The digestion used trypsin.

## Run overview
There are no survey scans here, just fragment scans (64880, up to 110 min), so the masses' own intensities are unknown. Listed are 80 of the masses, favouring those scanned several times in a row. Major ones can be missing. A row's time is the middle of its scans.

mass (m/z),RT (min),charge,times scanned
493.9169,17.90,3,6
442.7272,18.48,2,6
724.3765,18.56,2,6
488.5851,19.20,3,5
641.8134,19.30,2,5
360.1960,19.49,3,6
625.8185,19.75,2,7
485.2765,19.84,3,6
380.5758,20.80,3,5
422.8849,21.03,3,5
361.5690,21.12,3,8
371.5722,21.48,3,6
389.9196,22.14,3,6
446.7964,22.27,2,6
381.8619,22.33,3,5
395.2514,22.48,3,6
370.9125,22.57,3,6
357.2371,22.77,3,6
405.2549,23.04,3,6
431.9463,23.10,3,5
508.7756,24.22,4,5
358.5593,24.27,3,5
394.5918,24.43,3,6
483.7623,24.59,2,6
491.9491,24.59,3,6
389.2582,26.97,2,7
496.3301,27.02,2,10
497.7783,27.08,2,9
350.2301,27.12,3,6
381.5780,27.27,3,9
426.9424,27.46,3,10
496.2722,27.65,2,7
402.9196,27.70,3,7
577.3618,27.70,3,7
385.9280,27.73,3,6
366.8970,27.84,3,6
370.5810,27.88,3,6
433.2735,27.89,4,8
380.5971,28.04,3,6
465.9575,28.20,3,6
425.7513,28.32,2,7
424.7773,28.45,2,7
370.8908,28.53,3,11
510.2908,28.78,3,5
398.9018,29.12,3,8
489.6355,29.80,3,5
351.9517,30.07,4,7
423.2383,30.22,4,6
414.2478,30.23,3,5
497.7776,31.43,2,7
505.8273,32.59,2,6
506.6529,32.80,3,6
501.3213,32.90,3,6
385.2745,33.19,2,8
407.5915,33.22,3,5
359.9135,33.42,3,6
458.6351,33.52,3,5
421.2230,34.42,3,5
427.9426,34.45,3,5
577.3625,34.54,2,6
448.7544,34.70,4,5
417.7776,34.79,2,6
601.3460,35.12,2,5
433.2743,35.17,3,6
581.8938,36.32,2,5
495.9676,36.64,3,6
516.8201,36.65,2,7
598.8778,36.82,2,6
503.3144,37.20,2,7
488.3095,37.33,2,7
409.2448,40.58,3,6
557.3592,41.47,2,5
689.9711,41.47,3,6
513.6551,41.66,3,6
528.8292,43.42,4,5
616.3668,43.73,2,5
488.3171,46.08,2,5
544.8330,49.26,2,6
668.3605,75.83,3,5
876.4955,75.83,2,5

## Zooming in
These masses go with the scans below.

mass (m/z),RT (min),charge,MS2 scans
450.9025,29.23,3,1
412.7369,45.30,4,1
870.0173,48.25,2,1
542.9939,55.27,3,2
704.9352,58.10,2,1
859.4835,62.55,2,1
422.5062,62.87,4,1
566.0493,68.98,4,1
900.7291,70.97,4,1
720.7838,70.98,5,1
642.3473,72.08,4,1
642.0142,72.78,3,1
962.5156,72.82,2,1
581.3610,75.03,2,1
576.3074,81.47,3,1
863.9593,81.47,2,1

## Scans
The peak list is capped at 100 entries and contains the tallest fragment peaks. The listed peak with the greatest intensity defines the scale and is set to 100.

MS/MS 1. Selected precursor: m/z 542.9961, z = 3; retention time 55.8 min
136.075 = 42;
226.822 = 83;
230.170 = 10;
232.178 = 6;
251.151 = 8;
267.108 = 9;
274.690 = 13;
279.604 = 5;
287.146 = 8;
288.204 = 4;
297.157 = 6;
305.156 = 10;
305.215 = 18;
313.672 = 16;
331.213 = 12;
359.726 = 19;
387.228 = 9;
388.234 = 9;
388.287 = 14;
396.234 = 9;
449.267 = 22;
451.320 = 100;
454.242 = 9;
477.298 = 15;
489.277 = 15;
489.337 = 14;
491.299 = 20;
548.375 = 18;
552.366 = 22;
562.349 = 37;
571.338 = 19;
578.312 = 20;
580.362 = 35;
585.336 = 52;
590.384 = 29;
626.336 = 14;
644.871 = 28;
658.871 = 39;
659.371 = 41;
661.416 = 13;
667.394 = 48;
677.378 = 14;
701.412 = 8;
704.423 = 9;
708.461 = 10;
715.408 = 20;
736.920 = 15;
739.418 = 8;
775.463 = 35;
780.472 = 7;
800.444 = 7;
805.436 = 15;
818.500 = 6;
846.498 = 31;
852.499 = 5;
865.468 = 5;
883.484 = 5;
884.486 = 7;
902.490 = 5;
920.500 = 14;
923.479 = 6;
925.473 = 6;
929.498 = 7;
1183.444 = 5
ID: [+304.2071]-TALAGGAISEK[+304.2071] selected as M+1 - almost certain
Peak assignments:
* 305.215 = tag ion
* 451.320 = y(1)
* 477.298 = b(2)
* 562.349 = y(2)-H2O
* 580.362 = y(2)
* 590.384 = b(3)
* 661.416 = b(4)
* 667.394 = y(3)
* 775.463 = b(6)
* 780.472 = y(4)
* 818.500 = a(7)
* 846.498 = b(7)

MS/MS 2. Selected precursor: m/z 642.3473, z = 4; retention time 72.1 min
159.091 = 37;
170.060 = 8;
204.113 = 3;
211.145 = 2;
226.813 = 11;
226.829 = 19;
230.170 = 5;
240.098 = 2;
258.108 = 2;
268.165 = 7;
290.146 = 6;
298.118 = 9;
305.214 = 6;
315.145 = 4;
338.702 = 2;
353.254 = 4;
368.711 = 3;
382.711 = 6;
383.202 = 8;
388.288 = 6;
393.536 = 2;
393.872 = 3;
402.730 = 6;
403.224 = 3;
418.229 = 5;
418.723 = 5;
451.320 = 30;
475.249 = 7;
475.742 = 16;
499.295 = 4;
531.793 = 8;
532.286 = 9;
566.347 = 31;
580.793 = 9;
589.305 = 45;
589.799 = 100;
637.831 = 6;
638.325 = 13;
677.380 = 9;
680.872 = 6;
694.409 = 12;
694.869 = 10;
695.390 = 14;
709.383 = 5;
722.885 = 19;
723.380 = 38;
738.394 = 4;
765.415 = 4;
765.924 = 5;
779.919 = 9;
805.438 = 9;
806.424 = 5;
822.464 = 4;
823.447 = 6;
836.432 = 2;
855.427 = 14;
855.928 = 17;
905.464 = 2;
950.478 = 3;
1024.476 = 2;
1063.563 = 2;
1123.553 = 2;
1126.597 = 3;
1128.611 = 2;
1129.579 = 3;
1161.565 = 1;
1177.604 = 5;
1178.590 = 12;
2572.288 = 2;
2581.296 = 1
ID: [+304.2071]-GHQ[+0.9840]HANLDPLGLWQQDK[+304.2071] - more likely than not; alternatively [+304.2071]-GHQHAN[+0.9840]LDPLGLWQQDK[+304.2071] - less likely
The peaks do not settle the modification site.
Peak assignments (top candidate):
* 159.091 = W immonium
* 211.145 = PL internal
* 268.165 = PLG internal
* 305.214 = tag ion
* 315.145 = WQ internal
* 338.702 = y(3)-H2O^2+
* 383.202 = b(4)^2+
* 393.536 = b(8)^3+
* 393.872 = b(8)^3+ 13C
* 402.730 = y(4)-H2O^2+
* 403.224 = y(4)-NH3^2+
* 418.723 = b(5)^2+
* 451.320 = y(1)
* 475.742 = b(6)^2+
* 499.295 = b(2)
* 532.286 = b(7)^2+
* 566.347 = y(2)
* 580.793 = b(8)-H2O^2+
* 589.799 = b(8)^2+
* 638.325 = b(9)^2+
* 677.380 = y(3)-NH3
* 694.409 = y(3)
* 694.869 = b(10)^2+
* 695.390 = PLGLWQ internal
* 723.380 = b(11)^2+
* 779.919 = b(12)^2+
* 805.438 = y(4)-NH3
* 822.464 = y(4)
* 836.432 = b(5)
* 950.478 = b(6)
* 1063.563 = b(7)
* 1161.565 = b(8)-NH3
* 1178.590 = b(8)

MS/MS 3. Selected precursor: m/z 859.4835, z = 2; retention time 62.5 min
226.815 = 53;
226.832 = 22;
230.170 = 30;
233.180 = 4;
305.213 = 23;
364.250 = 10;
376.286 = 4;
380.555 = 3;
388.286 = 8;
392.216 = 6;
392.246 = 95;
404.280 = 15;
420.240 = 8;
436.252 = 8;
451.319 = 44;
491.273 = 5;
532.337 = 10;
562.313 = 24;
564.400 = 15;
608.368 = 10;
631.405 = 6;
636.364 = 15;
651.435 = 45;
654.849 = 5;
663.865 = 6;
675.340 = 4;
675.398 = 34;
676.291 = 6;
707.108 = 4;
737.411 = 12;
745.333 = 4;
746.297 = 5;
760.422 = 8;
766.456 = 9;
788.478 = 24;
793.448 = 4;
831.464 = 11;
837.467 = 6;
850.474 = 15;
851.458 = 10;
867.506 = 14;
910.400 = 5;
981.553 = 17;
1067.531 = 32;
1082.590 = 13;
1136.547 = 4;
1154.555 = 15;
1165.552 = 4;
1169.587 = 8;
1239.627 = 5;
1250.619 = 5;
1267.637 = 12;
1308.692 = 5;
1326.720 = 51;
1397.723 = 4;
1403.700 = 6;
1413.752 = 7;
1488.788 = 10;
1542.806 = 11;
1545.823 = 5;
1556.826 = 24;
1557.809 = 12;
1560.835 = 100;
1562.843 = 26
ID: [+304.2071]-SPFTNTDSLK[+304.2071] - almost certain
Peak assignments:
* 305.213 = tag ion
* 364.250 = a(1)
* 392.246 = b(1)
* 451.319 = y(1)
* 491.273 = y(6)^2+
* 564.400 = y(2)
* 608.368 = a(3)
* 636.364 = b(3)
* 651.435 = y(3)
* 654.849 = y(9)-H2O^2+
* 663.865 = y(9)^2+
* 676.291 = PFTNTD internal
* 737.411 = b(4)
* 766.456 = y(4)
* 850.474 = p-H2O^2+
* 851.458 = b(5)
* 867.506 = y(5)
* 981.553 = y(6)
* 1067.531 = b(7)
* 1082.590 = y(7)
* 1136.547 = b(8)-H2O
* 1154.555 = b(8)
* 1250.619 = b(9)-NH3
* 1267.637 = b(9)
* 1308.692 = y(9)-H2O
* 1326.720 = y(9)

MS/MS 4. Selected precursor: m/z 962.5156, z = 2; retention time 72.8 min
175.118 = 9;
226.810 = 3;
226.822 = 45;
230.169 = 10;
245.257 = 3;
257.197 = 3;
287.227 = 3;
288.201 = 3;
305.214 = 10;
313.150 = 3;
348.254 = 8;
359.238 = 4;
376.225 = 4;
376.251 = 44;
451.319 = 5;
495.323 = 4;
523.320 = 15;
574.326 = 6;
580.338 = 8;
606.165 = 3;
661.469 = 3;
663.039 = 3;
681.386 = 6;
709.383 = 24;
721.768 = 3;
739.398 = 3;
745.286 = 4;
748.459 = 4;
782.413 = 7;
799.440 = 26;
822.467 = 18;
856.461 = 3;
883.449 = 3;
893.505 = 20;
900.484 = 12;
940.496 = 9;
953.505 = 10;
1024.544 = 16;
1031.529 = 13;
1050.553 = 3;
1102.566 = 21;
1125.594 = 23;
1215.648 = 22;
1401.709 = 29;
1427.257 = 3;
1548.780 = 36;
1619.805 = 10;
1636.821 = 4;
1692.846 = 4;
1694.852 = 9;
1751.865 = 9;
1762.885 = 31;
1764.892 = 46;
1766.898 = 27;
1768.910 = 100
ID: [+304.2071]-AFGELAMTPQSQALR - almost certain
Peak assignments:
* 175.118 = y(1)
* 288.201 = y(2)
* 305.214 = tag ion
* 313.150 = PQS internal
* 348.254 = a(1)
* 359.238 = y(3)
* 376.251 = b(1)
* 495.323 = a(2)
* 523.320 = b(2)
* 574.326 = y(5)
* 580.338 = b(3)
* 681.386 = a(4)
* 709.383 = b(4)
* 782.413 = y(7)-NH3
* 799.440 = y(7)
* 822.467 = b(5)
* 893.505 = b(6)
* 900.484 = y(8)
* 953.505 = p-H2O^2+
* 1024.544 = b(7)
* 1031.529 = y(9)
* 1102.566 = y(10)
* 1125.594 = b(8)
* 1215.648 = y(11)
* 1401.709 = y(13)
* 1548.780 = y(14)
* 1619.805 = b(13)-NH3
* 1636.821 = b(13)

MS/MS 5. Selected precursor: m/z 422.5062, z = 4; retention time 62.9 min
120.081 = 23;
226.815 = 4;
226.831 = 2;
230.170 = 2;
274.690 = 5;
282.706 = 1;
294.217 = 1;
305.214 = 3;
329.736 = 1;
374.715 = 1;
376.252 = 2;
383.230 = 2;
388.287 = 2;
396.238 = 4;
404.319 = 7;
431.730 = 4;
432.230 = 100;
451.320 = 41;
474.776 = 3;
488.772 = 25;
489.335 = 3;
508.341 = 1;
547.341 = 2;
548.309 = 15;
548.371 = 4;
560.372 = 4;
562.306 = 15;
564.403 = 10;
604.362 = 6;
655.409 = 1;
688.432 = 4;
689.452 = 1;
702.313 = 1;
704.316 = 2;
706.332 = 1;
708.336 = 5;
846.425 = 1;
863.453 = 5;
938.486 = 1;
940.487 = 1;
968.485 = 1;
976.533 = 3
ID: [+304.2071]-REGTDLFLK[+304.2071] - almost certain
Peak assignments:
* 120.081 = F immonium
* 282.706 = y(2)^2+
* 305.214 = tag ion
* 374.715 = b(4)^2+
* 432.230 = b(5)^2+
* 451.320 = y(1)
* 488.772 = b(6)^2+
* 562.306 = b(7)^2+
* 564.403 = y(2)
* 846.425 = b(5)-NH3
* 863.453 = b(5)
* 976.533 = b(6)

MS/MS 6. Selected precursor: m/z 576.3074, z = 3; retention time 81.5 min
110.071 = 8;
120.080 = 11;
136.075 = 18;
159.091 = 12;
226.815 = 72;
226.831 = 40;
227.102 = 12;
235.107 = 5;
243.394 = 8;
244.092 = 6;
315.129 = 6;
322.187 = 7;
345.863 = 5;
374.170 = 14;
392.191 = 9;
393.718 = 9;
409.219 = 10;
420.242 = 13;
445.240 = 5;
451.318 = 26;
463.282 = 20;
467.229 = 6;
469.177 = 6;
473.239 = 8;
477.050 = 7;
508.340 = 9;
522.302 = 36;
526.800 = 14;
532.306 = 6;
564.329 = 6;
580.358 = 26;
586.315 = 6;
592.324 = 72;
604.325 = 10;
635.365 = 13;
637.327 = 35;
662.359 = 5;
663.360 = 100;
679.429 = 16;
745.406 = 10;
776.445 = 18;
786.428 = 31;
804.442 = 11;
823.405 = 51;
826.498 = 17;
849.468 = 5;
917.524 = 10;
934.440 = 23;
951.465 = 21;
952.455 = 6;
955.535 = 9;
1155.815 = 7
ID: [+304.2071]-SAEALQWDLSFR - almost certain
Peak assignments:
* 120.080 = F immonium
* 159.091 = W immonium
* 235.107 = SF internal
* 322.187 = y(2)
* 392.191 = y(3)-NH3
* 409.219 = y(3)
* 463.282 = b(2)
* 467.229 = y(7)-H2O^2+
* 522.302 = y(4)
* 564.329 = a(3)
* 592.324 = b(3)
* 635.365 = a(4)
* 637.327 = y(5)
* 663.360 = b(4)
* 776.445 = b(5)
* 823.405 = y(6)
* 934.440 = y(7)-NH3
* 951.465 = y(7)

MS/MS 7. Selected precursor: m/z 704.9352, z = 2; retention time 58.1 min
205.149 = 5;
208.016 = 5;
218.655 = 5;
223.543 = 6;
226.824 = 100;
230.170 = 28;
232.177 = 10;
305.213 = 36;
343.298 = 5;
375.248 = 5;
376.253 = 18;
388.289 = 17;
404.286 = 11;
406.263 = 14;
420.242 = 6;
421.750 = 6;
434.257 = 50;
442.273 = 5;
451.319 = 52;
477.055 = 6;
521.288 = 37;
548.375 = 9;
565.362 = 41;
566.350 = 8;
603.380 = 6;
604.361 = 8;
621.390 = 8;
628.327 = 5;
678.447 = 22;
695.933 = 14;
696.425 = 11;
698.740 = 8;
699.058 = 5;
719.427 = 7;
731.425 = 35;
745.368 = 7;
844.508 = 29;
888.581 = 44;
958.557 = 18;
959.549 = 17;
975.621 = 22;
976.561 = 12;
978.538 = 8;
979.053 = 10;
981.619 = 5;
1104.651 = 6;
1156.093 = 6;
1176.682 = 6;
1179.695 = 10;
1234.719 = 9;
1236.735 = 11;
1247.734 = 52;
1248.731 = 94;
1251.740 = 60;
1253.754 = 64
ID: [+304.2071]-ESPLLNK[+304.2071] - more likely than not
Peak assignments:
* 305.213 = tag ion
* 406.263 = a(1)
* 434.257 = b(1)
* 451.319 = y(1)
* 521.288 = b(2)
* 565.362 = y(2)
* 678.447 = y(3)
* 695.933 = p-H2O^2+
* 696.425 = p-NH3^2+
* 731.425 = b(4)
* 844.508 = b(5)
* 888.581 = y(5)
* 958.557 = b(6)
* 975.621 = y(6)

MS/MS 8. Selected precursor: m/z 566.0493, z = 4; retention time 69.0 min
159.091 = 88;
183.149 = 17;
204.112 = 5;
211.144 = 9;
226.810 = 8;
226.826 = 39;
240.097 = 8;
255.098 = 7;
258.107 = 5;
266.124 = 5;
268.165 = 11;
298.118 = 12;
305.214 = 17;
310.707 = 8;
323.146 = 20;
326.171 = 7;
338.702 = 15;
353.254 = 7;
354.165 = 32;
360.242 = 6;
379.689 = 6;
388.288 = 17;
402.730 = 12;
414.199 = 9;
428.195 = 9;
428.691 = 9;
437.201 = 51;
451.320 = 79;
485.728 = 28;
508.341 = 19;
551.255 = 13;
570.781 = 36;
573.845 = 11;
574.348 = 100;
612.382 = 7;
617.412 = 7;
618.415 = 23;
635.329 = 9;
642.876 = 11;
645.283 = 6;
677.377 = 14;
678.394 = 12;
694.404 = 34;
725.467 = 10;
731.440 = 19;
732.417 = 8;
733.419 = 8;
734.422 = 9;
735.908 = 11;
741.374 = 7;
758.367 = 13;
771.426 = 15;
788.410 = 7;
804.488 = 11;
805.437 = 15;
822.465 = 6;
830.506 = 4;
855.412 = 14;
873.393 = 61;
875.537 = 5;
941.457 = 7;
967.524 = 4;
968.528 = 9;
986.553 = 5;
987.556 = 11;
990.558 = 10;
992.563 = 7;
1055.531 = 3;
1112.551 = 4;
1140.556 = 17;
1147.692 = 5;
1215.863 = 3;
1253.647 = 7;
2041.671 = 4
ID: GHQHANLDPLGLWQQDK[+304.2071] - almost certain
Peak assignments:
* 159.091 = W immonium
* 183.149 = PL-CO internal
* 211.144 = PL internal
* 266.124 = b(5)^2+
* 268.165 = PLG internal
* 305.214 = tag ion
* 323.146 = b(3)
* 326.171 = LDP internal
* 338.702 = y(3)-H2O^2+
* 379.689 = b(7)^2+
* 402.730 = y(4)-H2O^2+
* 414.199 = ANLD internal
* 428.195 = b(8)-H2O^2+
* 428.691 = b(8)-NH3^2+
* 437.201 = b(8)^2+
* 451.320 = y(1)
* 485.728 = b(9)^2+
* 570.781 = b(11)^2+
* 645.283 = b(6)
* 677.377 = y(3)-NH3
* 694.404 = y(3)
* 758.367 = b(7)
* 805.437 = y(4)-NH3
* 822.465 = y(4)
* 873.393 = b(8)
* 1112.551 = a(11)
* 1140.556 = b(11)
* 1253.647 = b(12)

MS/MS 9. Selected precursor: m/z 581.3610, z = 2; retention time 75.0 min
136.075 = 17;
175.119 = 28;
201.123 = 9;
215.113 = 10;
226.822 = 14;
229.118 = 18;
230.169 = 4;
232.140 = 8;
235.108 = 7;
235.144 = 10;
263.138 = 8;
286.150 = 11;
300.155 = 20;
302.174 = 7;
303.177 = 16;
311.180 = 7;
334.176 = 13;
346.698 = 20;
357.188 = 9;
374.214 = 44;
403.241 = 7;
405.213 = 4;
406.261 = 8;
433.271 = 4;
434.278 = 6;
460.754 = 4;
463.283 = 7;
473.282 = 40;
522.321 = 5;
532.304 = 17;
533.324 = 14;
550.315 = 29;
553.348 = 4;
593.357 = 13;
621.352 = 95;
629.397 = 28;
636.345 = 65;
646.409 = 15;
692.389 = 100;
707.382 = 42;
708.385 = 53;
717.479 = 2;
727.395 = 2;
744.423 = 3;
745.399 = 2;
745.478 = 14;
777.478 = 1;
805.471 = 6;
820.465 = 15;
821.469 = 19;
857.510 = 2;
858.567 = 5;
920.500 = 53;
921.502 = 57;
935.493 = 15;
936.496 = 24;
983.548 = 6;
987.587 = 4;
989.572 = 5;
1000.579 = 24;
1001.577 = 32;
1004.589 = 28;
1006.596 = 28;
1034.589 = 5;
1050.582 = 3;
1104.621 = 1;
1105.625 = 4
ID: [+304.2071]-LDLVLER - highly likely
Peak assignments:
* 175.119 = y(1)
* 286.150 = y(2)-H2O
* 533.324 = b(2)
* 629.397 = y(5)
* 646.409 = b(3)
* 717.479 = a(4)
* 727.395 = y(6)-NH3
* 744.423 = y(6)
* 745.478 = b(4)
* 858.567 = b(5)
Looks chimeric with: [+304.2071]-TGSAALDLAYVAAGR/3 at m/z 580.66, with y(2) 232.140, y(3) 303.177, y(4) 374.214, b(2) 463.283, y(5) 473.282, b(3) 550.315, b(4) 621.352, y(6) 636.345, b(5) 692.389, y(7) 707.382, b(6) 805.471, y(8) 820.465, b(7) 920.500, y(9) 935.493, b(9) 1104.621

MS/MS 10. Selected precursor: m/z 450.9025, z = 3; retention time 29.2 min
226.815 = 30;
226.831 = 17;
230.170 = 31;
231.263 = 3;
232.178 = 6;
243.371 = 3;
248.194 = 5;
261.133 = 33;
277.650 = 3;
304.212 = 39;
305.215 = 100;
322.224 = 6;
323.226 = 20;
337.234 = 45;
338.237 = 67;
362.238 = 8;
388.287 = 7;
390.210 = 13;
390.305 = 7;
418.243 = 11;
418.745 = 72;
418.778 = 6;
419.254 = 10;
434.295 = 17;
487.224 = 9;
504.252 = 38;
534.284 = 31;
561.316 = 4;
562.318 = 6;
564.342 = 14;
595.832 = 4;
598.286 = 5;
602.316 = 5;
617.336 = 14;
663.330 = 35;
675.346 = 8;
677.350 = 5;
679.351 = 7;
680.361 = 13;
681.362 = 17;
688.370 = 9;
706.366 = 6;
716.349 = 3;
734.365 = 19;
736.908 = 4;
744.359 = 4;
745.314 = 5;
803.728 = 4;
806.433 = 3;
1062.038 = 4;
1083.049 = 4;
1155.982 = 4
ID: [+304.2071]-NDEALNSQR - almost certain
Peak assignments:
* 305.215 = tag ion
* 390.210 = y(3)
* 419.254 = b(1)
* 487.224 = y(4)-NH3
* 504.252 = y(4)
* 534.284 = b(2)
* 617.336 = y(5)
* 663.330 = b(3)
* 688.370 = y(6)
* 706.366 = a(4)
* 716.349 = b(4)-H2O
* 734.365 = b(4)

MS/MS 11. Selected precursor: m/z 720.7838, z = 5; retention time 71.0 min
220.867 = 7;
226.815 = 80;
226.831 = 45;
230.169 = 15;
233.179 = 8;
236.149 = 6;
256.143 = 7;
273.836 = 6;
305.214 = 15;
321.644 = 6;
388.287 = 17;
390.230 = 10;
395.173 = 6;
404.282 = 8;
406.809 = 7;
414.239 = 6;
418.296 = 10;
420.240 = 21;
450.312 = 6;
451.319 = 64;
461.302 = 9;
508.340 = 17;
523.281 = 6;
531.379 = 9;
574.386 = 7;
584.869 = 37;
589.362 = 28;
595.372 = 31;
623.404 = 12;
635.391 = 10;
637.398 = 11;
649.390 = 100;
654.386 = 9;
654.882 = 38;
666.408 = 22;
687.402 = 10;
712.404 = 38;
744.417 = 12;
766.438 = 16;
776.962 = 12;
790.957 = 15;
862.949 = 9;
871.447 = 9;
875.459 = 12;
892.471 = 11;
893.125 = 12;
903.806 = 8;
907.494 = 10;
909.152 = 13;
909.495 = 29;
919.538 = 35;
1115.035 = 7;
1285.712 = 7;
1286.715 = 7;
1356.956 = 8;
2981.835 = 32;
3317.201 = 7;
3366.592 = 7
ID: [+304.2071]-VGGAFK[+304.2071]EPWMDDEGDK[+304.2071]QMASGK[+304.2071] - almost certain
Peak assignments:
* 305.214 = tag ion
* 404.282 = b(1)
* 451.319 = y(1)
* 461.302 = b(2)
* 508.340 = y(2)
* 584.869 = b(6)^2+
* 589.362 = b(4)
* 595.372 = y(3)
* 649.390 = b(7)^2+
* 666.408 = y(4)
* 790.957 = b(9)^2+
* 892.471 = b(16)^3+
* 907.494 = y(6)-H2O

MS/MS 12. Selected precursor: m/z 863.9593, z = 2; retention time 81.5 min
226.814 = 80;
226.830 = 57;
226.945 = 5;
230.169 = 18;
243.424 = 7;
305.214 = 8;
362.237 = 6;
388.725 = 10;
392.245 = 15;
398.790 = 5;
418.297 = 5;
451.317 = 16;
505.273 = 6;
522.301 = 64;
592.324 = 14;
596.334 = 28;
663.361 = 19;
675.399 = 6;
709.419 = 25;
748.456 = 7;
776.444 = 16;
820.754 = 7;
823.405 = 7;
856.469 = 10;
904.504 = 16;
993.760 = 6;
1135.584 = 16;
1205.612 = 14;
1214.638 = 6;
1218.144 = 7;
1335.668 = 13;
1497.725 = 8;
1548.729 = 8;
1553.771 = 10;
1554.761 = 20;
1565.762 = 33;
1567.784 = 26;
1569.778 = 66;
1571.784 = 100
Same neutral mass as scan 6, at another charge and at about the same time. The peaks in common include that scan's b(3), b(4), b(5), y(4) and y(6).
ID: [+304.2071]-SAEALQWDLSFR - almost certain
Peak assignments:
* 305.214 = tag ion
* 392.245 = b(1)
* 505.273 = y(4)-NH3
* 522.301 = y(4)
* 592.324 = b(3)
* 663.361 = b(4)
* 776.444 = b(5)
* 823.405 = y(6)
* 904.504 = b(6)
* 1135.584 = y(9)
* 1205.612 = b(8)
* 1335.668 = y(11)

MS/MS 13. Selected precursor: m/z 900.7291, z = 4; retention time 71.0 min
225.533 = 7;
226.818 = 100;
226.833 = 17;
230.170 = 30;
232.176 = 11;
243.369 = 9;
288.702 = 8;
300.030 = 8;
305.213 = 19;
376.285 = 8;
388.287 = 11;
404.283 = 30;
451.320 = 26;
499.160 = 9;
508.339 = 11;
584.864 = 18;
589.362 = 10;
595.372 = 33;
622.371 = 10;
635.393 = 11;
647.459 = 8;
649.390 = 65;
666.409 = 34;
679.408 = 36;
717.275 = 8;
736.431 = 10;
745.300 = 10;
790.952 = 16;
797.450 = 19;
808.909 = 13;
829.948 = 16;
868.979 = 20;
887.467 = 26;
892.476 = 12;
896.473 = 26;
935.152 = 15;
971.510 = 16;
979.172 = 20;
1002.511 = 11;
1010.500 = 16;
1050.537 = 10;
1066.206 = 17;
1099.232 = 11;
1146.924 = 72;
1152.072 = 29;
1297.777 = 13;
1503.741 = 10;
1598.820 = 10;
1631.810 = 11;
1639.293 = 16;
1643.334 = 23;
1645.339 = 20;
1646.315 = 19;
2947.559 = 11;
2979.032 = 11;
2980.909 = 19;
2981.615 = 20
The same neutral mass as scan 11, in a different charge state and at about the same time. The peaks in common include scan 11's b(6)^2+, b(7)^2+, b(9)^2+, b(16)^3+, y(1), y(2), y(3) and y(4).
ID: [+304.2071]-VGGAFK[+304.2071]EPWMDDEGDK[+304.2071]QMASGK[+304.2071] - almost certain
Peak assignments:
* 305.213 = tag ion
* 376.285 = a(1)
* 404.283 = b(1)
* 451.320 = y(1)
* 508.339 = y(2)
* 584.864 = b(6)^2+
* 589.362 = b(4)
* 595.372 = y(3)
* 649.390 = b(7)^2+
* 666.409 = y(4)
* 679.408 = y(7)^2+
* 736.431 = b(5)
* 790.952 = b(9)^2+
* 797.450 = y(5)
* 829.948 = y(10)^2+
* 887.467 = y(11)^2+
* 892.476 = b(16)^3+
* 896.473 = p-NH3^4+
* 935.152 = b(17)^3+
* 971.510 = b(12)^2+
* 1002.511 = b(19)^3+
* 1010.500 = y(13)^2+
* 1050.537 = b(21)^3+
* 1066.206 = y(21)^3+
* 1152.072 = y(15)^2+
* 1297.777 = b(7)
* 1598.820 = y(21)^2+

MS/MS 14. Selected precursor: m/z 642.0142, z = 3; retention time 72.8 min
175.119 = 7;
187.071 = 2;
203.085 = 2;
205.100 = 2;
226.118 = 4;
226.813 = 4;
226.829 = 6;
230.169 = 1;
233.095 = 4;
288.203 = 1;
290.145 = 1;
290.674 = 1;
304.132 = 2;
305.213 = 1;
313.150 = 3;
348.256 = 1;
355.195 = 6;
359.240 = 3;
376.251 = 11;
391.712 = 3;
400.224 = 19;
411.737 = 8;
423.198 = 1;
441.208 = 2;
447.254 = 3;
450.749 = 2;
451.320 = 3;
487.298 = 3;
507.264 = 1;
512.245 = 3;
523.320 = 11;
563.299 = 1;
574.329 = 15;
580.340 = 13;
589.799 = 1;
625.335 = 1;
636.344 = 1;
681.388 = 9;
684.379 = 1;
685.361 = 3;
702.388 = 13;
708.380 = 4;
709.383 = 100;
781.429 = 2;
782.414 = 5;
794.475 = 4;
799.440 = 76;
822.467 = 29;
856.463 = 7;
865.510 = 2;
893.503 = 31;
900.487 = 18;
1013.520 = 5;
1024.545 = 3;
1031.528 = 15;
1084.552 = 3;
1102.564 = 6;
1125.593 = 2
The same neutral mass as scan 4, at another charge and at about the same time. Shared peaks include scan 4's y(1), y(2), y(3), y(5), y(7), y(8), y(9) and y(10).
ID: [+304.2071]-AFGELAMTPQSQALR - almost certain
Peak assignments:
* 175.119 = y(1)
* 187.071 = GE internal
* 203.085 = AM internal
* 205.100 = MT-CO internal
* 226.118 = PQ internal
* 233.095 = MT internal
* 288.203 = y(2)
* 304.132 = AMT internal
* 305.213 = tag ion
* 313.150 = PQS internal
* 348.256 = a(1)
* 359.240 = y(3)
* 376.251 = b(1)
* 391.712 = y(7)-NH3^2+
* 400.224 = y(7)^2+
* 441.208 = PQSQ internal
* 450.749 = y(8)^2+
* 487.298 = y(4)
* 507.264 = y(9)-H2O^2+
* 512.245 = PQSQA internal
* 523.320 = b(2)
* 574.329 = y(5)
* 580.340 = b(3)
* 636.344 = p-NH3^3+
* 681.388 = a(4)
* 684.379 = y(6)-H2O
* 685.361 = y(6)-NH3
* 702.388 = y(6)
* 709.383 = b(4)
* 781.429 = y(7)-H2O
* 782.414 = y(7)-NH3
* 794.475 = a(5)
* 799.440 = y(7)
* 822.467 = b(5)
* 865.510 = a(6)
* 893.503 = b(6)
* 900.487 = y(8)
* 1013.520 = y(9)-H2O
* 1024.545 = b(7)
* 1031.528 = y(9)
* 1084.552 = y(10)-H2O
* 1102.564 = y(10)
* 1125.593 = b(8)

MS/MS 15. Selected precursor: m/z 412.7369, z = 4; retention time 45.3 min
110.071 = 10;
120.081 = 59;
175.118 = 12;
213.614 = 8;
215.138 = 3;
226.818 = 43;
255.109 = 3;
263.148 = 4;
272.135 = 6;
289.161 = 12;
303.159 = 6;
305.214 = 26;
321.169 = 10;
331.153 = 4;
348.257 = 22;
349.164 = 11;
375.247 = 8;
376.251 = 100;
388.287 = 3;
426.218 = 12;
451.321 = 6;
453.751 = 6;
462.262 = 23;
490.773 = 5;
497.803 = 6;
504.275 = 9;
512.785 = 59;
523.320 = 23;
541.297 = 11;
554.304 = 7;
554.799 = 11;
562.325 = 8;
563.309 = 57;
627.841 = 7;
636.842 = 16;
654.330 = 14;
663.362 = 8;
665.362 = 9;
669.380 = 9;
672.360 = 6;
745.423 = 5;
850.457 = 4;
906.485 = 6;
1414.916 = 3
ID: [+304.2071]-AFTTLREVHNR - almost certain
Peak assignments:
* 110.071 = H immonium
* 120.081 = F immonium
* 175.118 = y(1)
* 213.614 = y(3)^2+
* 215.138 = TL internal
* 263.148 = y(4)^2+
* 272.135 = y(2)-NH3
* 289.161 = y(2)
* 305.214 = tag ion
* 348.257 = a(1)
* 376.251 = b(1)
* 426.218 = y(3)
* 453.751 = y(7)-NH3^2+
* 462.262 = y(7)^2+
* 497.803 = b(6)^2+
* 504.275 = y(8)-NH3^2+
* 512.785 = y(8)^2+
* 523.320 = b(2)
* 554.304 = y(9)-H2O^2+
* 554.799 = y(9)-NH3^2+
* 562.325 = b(7)^2+
* 563.309 = y(9)^2+
* 627.841 = y(10)-H2O^2+
* 636.842 = y(10)^2+
* 654.330 = y(5)
* 906.485 = y(7)-NH3

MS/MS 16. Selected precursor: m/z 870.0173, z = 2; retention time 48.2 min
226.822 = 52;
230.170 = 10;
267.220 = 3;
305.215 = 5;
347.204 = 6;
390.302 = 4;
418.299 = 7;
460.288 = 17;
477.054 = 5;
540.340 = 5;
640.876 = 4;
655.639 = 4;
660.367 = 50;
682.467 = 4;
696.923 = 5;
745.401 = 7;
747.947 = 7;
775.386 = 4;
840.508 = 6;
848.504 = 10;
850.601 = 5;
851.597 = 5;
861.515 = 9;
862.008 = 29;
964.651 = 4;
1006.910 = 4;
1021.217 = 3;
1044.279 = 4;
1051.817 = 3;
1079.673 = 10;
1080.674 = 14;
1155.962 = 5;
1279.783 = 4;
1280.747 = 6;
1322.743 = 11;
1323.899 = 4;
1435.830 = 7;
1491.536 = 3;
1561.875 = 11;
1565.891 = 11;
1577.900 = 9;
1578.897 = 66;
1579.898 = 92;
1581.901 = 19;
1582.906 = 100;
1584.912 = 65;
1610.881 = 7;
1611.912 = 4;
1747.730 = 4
ID: [+304.2071]-IK[+304.2071]NDAELTAR - almost certain
Peak assignments:
* 305.215 = tag ion
* 347.204 = y(3)
* 390.302 = a(1)
* 418.299 = b(1)
* 460.288 = y(4)
* 660.367 = y(6)
* 696.923 = b(7)^2+
* 775.386 = y(7)
* 850.601 = b(2)
* 851.597 = b(2) 13C
* 861.515 = p-NH3^2+
* 964.651 = b(3)
* 1079.673 = b(4)
* 1080.674 = b(4) 13C

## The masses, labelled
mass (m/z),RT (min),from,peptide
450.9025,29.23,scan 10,[+304.2071]-NDEALNSQR
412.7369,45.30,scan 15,[+304.2071]-AFTTLREVHNR
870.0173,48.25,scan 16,[+304.2071]-IK[+304.2071]NDAELTAR
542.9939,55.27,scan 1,[+304.2071]-TALAGGAISEK[+304.2071] selected as M+1
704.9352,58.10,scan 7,[+304.2071]-ESPLLNK[+304.2071] (uncertain)
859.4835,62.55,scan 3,[+304.2071]-SPFTNTDSLK[+304.2071]
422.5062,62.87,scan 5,[+304.2071]-REGTDLFLK[+304.2071]
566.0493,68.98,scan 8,GHQHANLDPLGLWQQDK[+304.2071]
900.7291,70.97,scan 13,[+304.2071]-VGGAFK[+304.2071]EPWMDDEGDK[+304.2071]QMASGK[+304.2071]
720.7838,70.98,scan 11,[+304.2071]-VGGAFK[+304.2071]EPWMDDEGDK[+304.2071]QMASGK[+304.2071]
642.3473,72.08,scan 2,[+304.2071]-GHQ[+0.9840]HANLDPLGLWQQDK[+304.2071] (site uncertain)
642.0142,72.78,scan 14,[+304.2071]-AFGELAMTPQSQALR
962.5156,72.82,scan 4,[+304.2071]-AFGELAMTPQSQALR
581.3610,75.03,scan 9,[+304.2071]-LDLVLER
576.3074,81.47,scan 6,[+304.2071]-SAEALQWDLSFR
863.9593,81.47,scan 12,[+304.2071]-SAEALQWDLSFR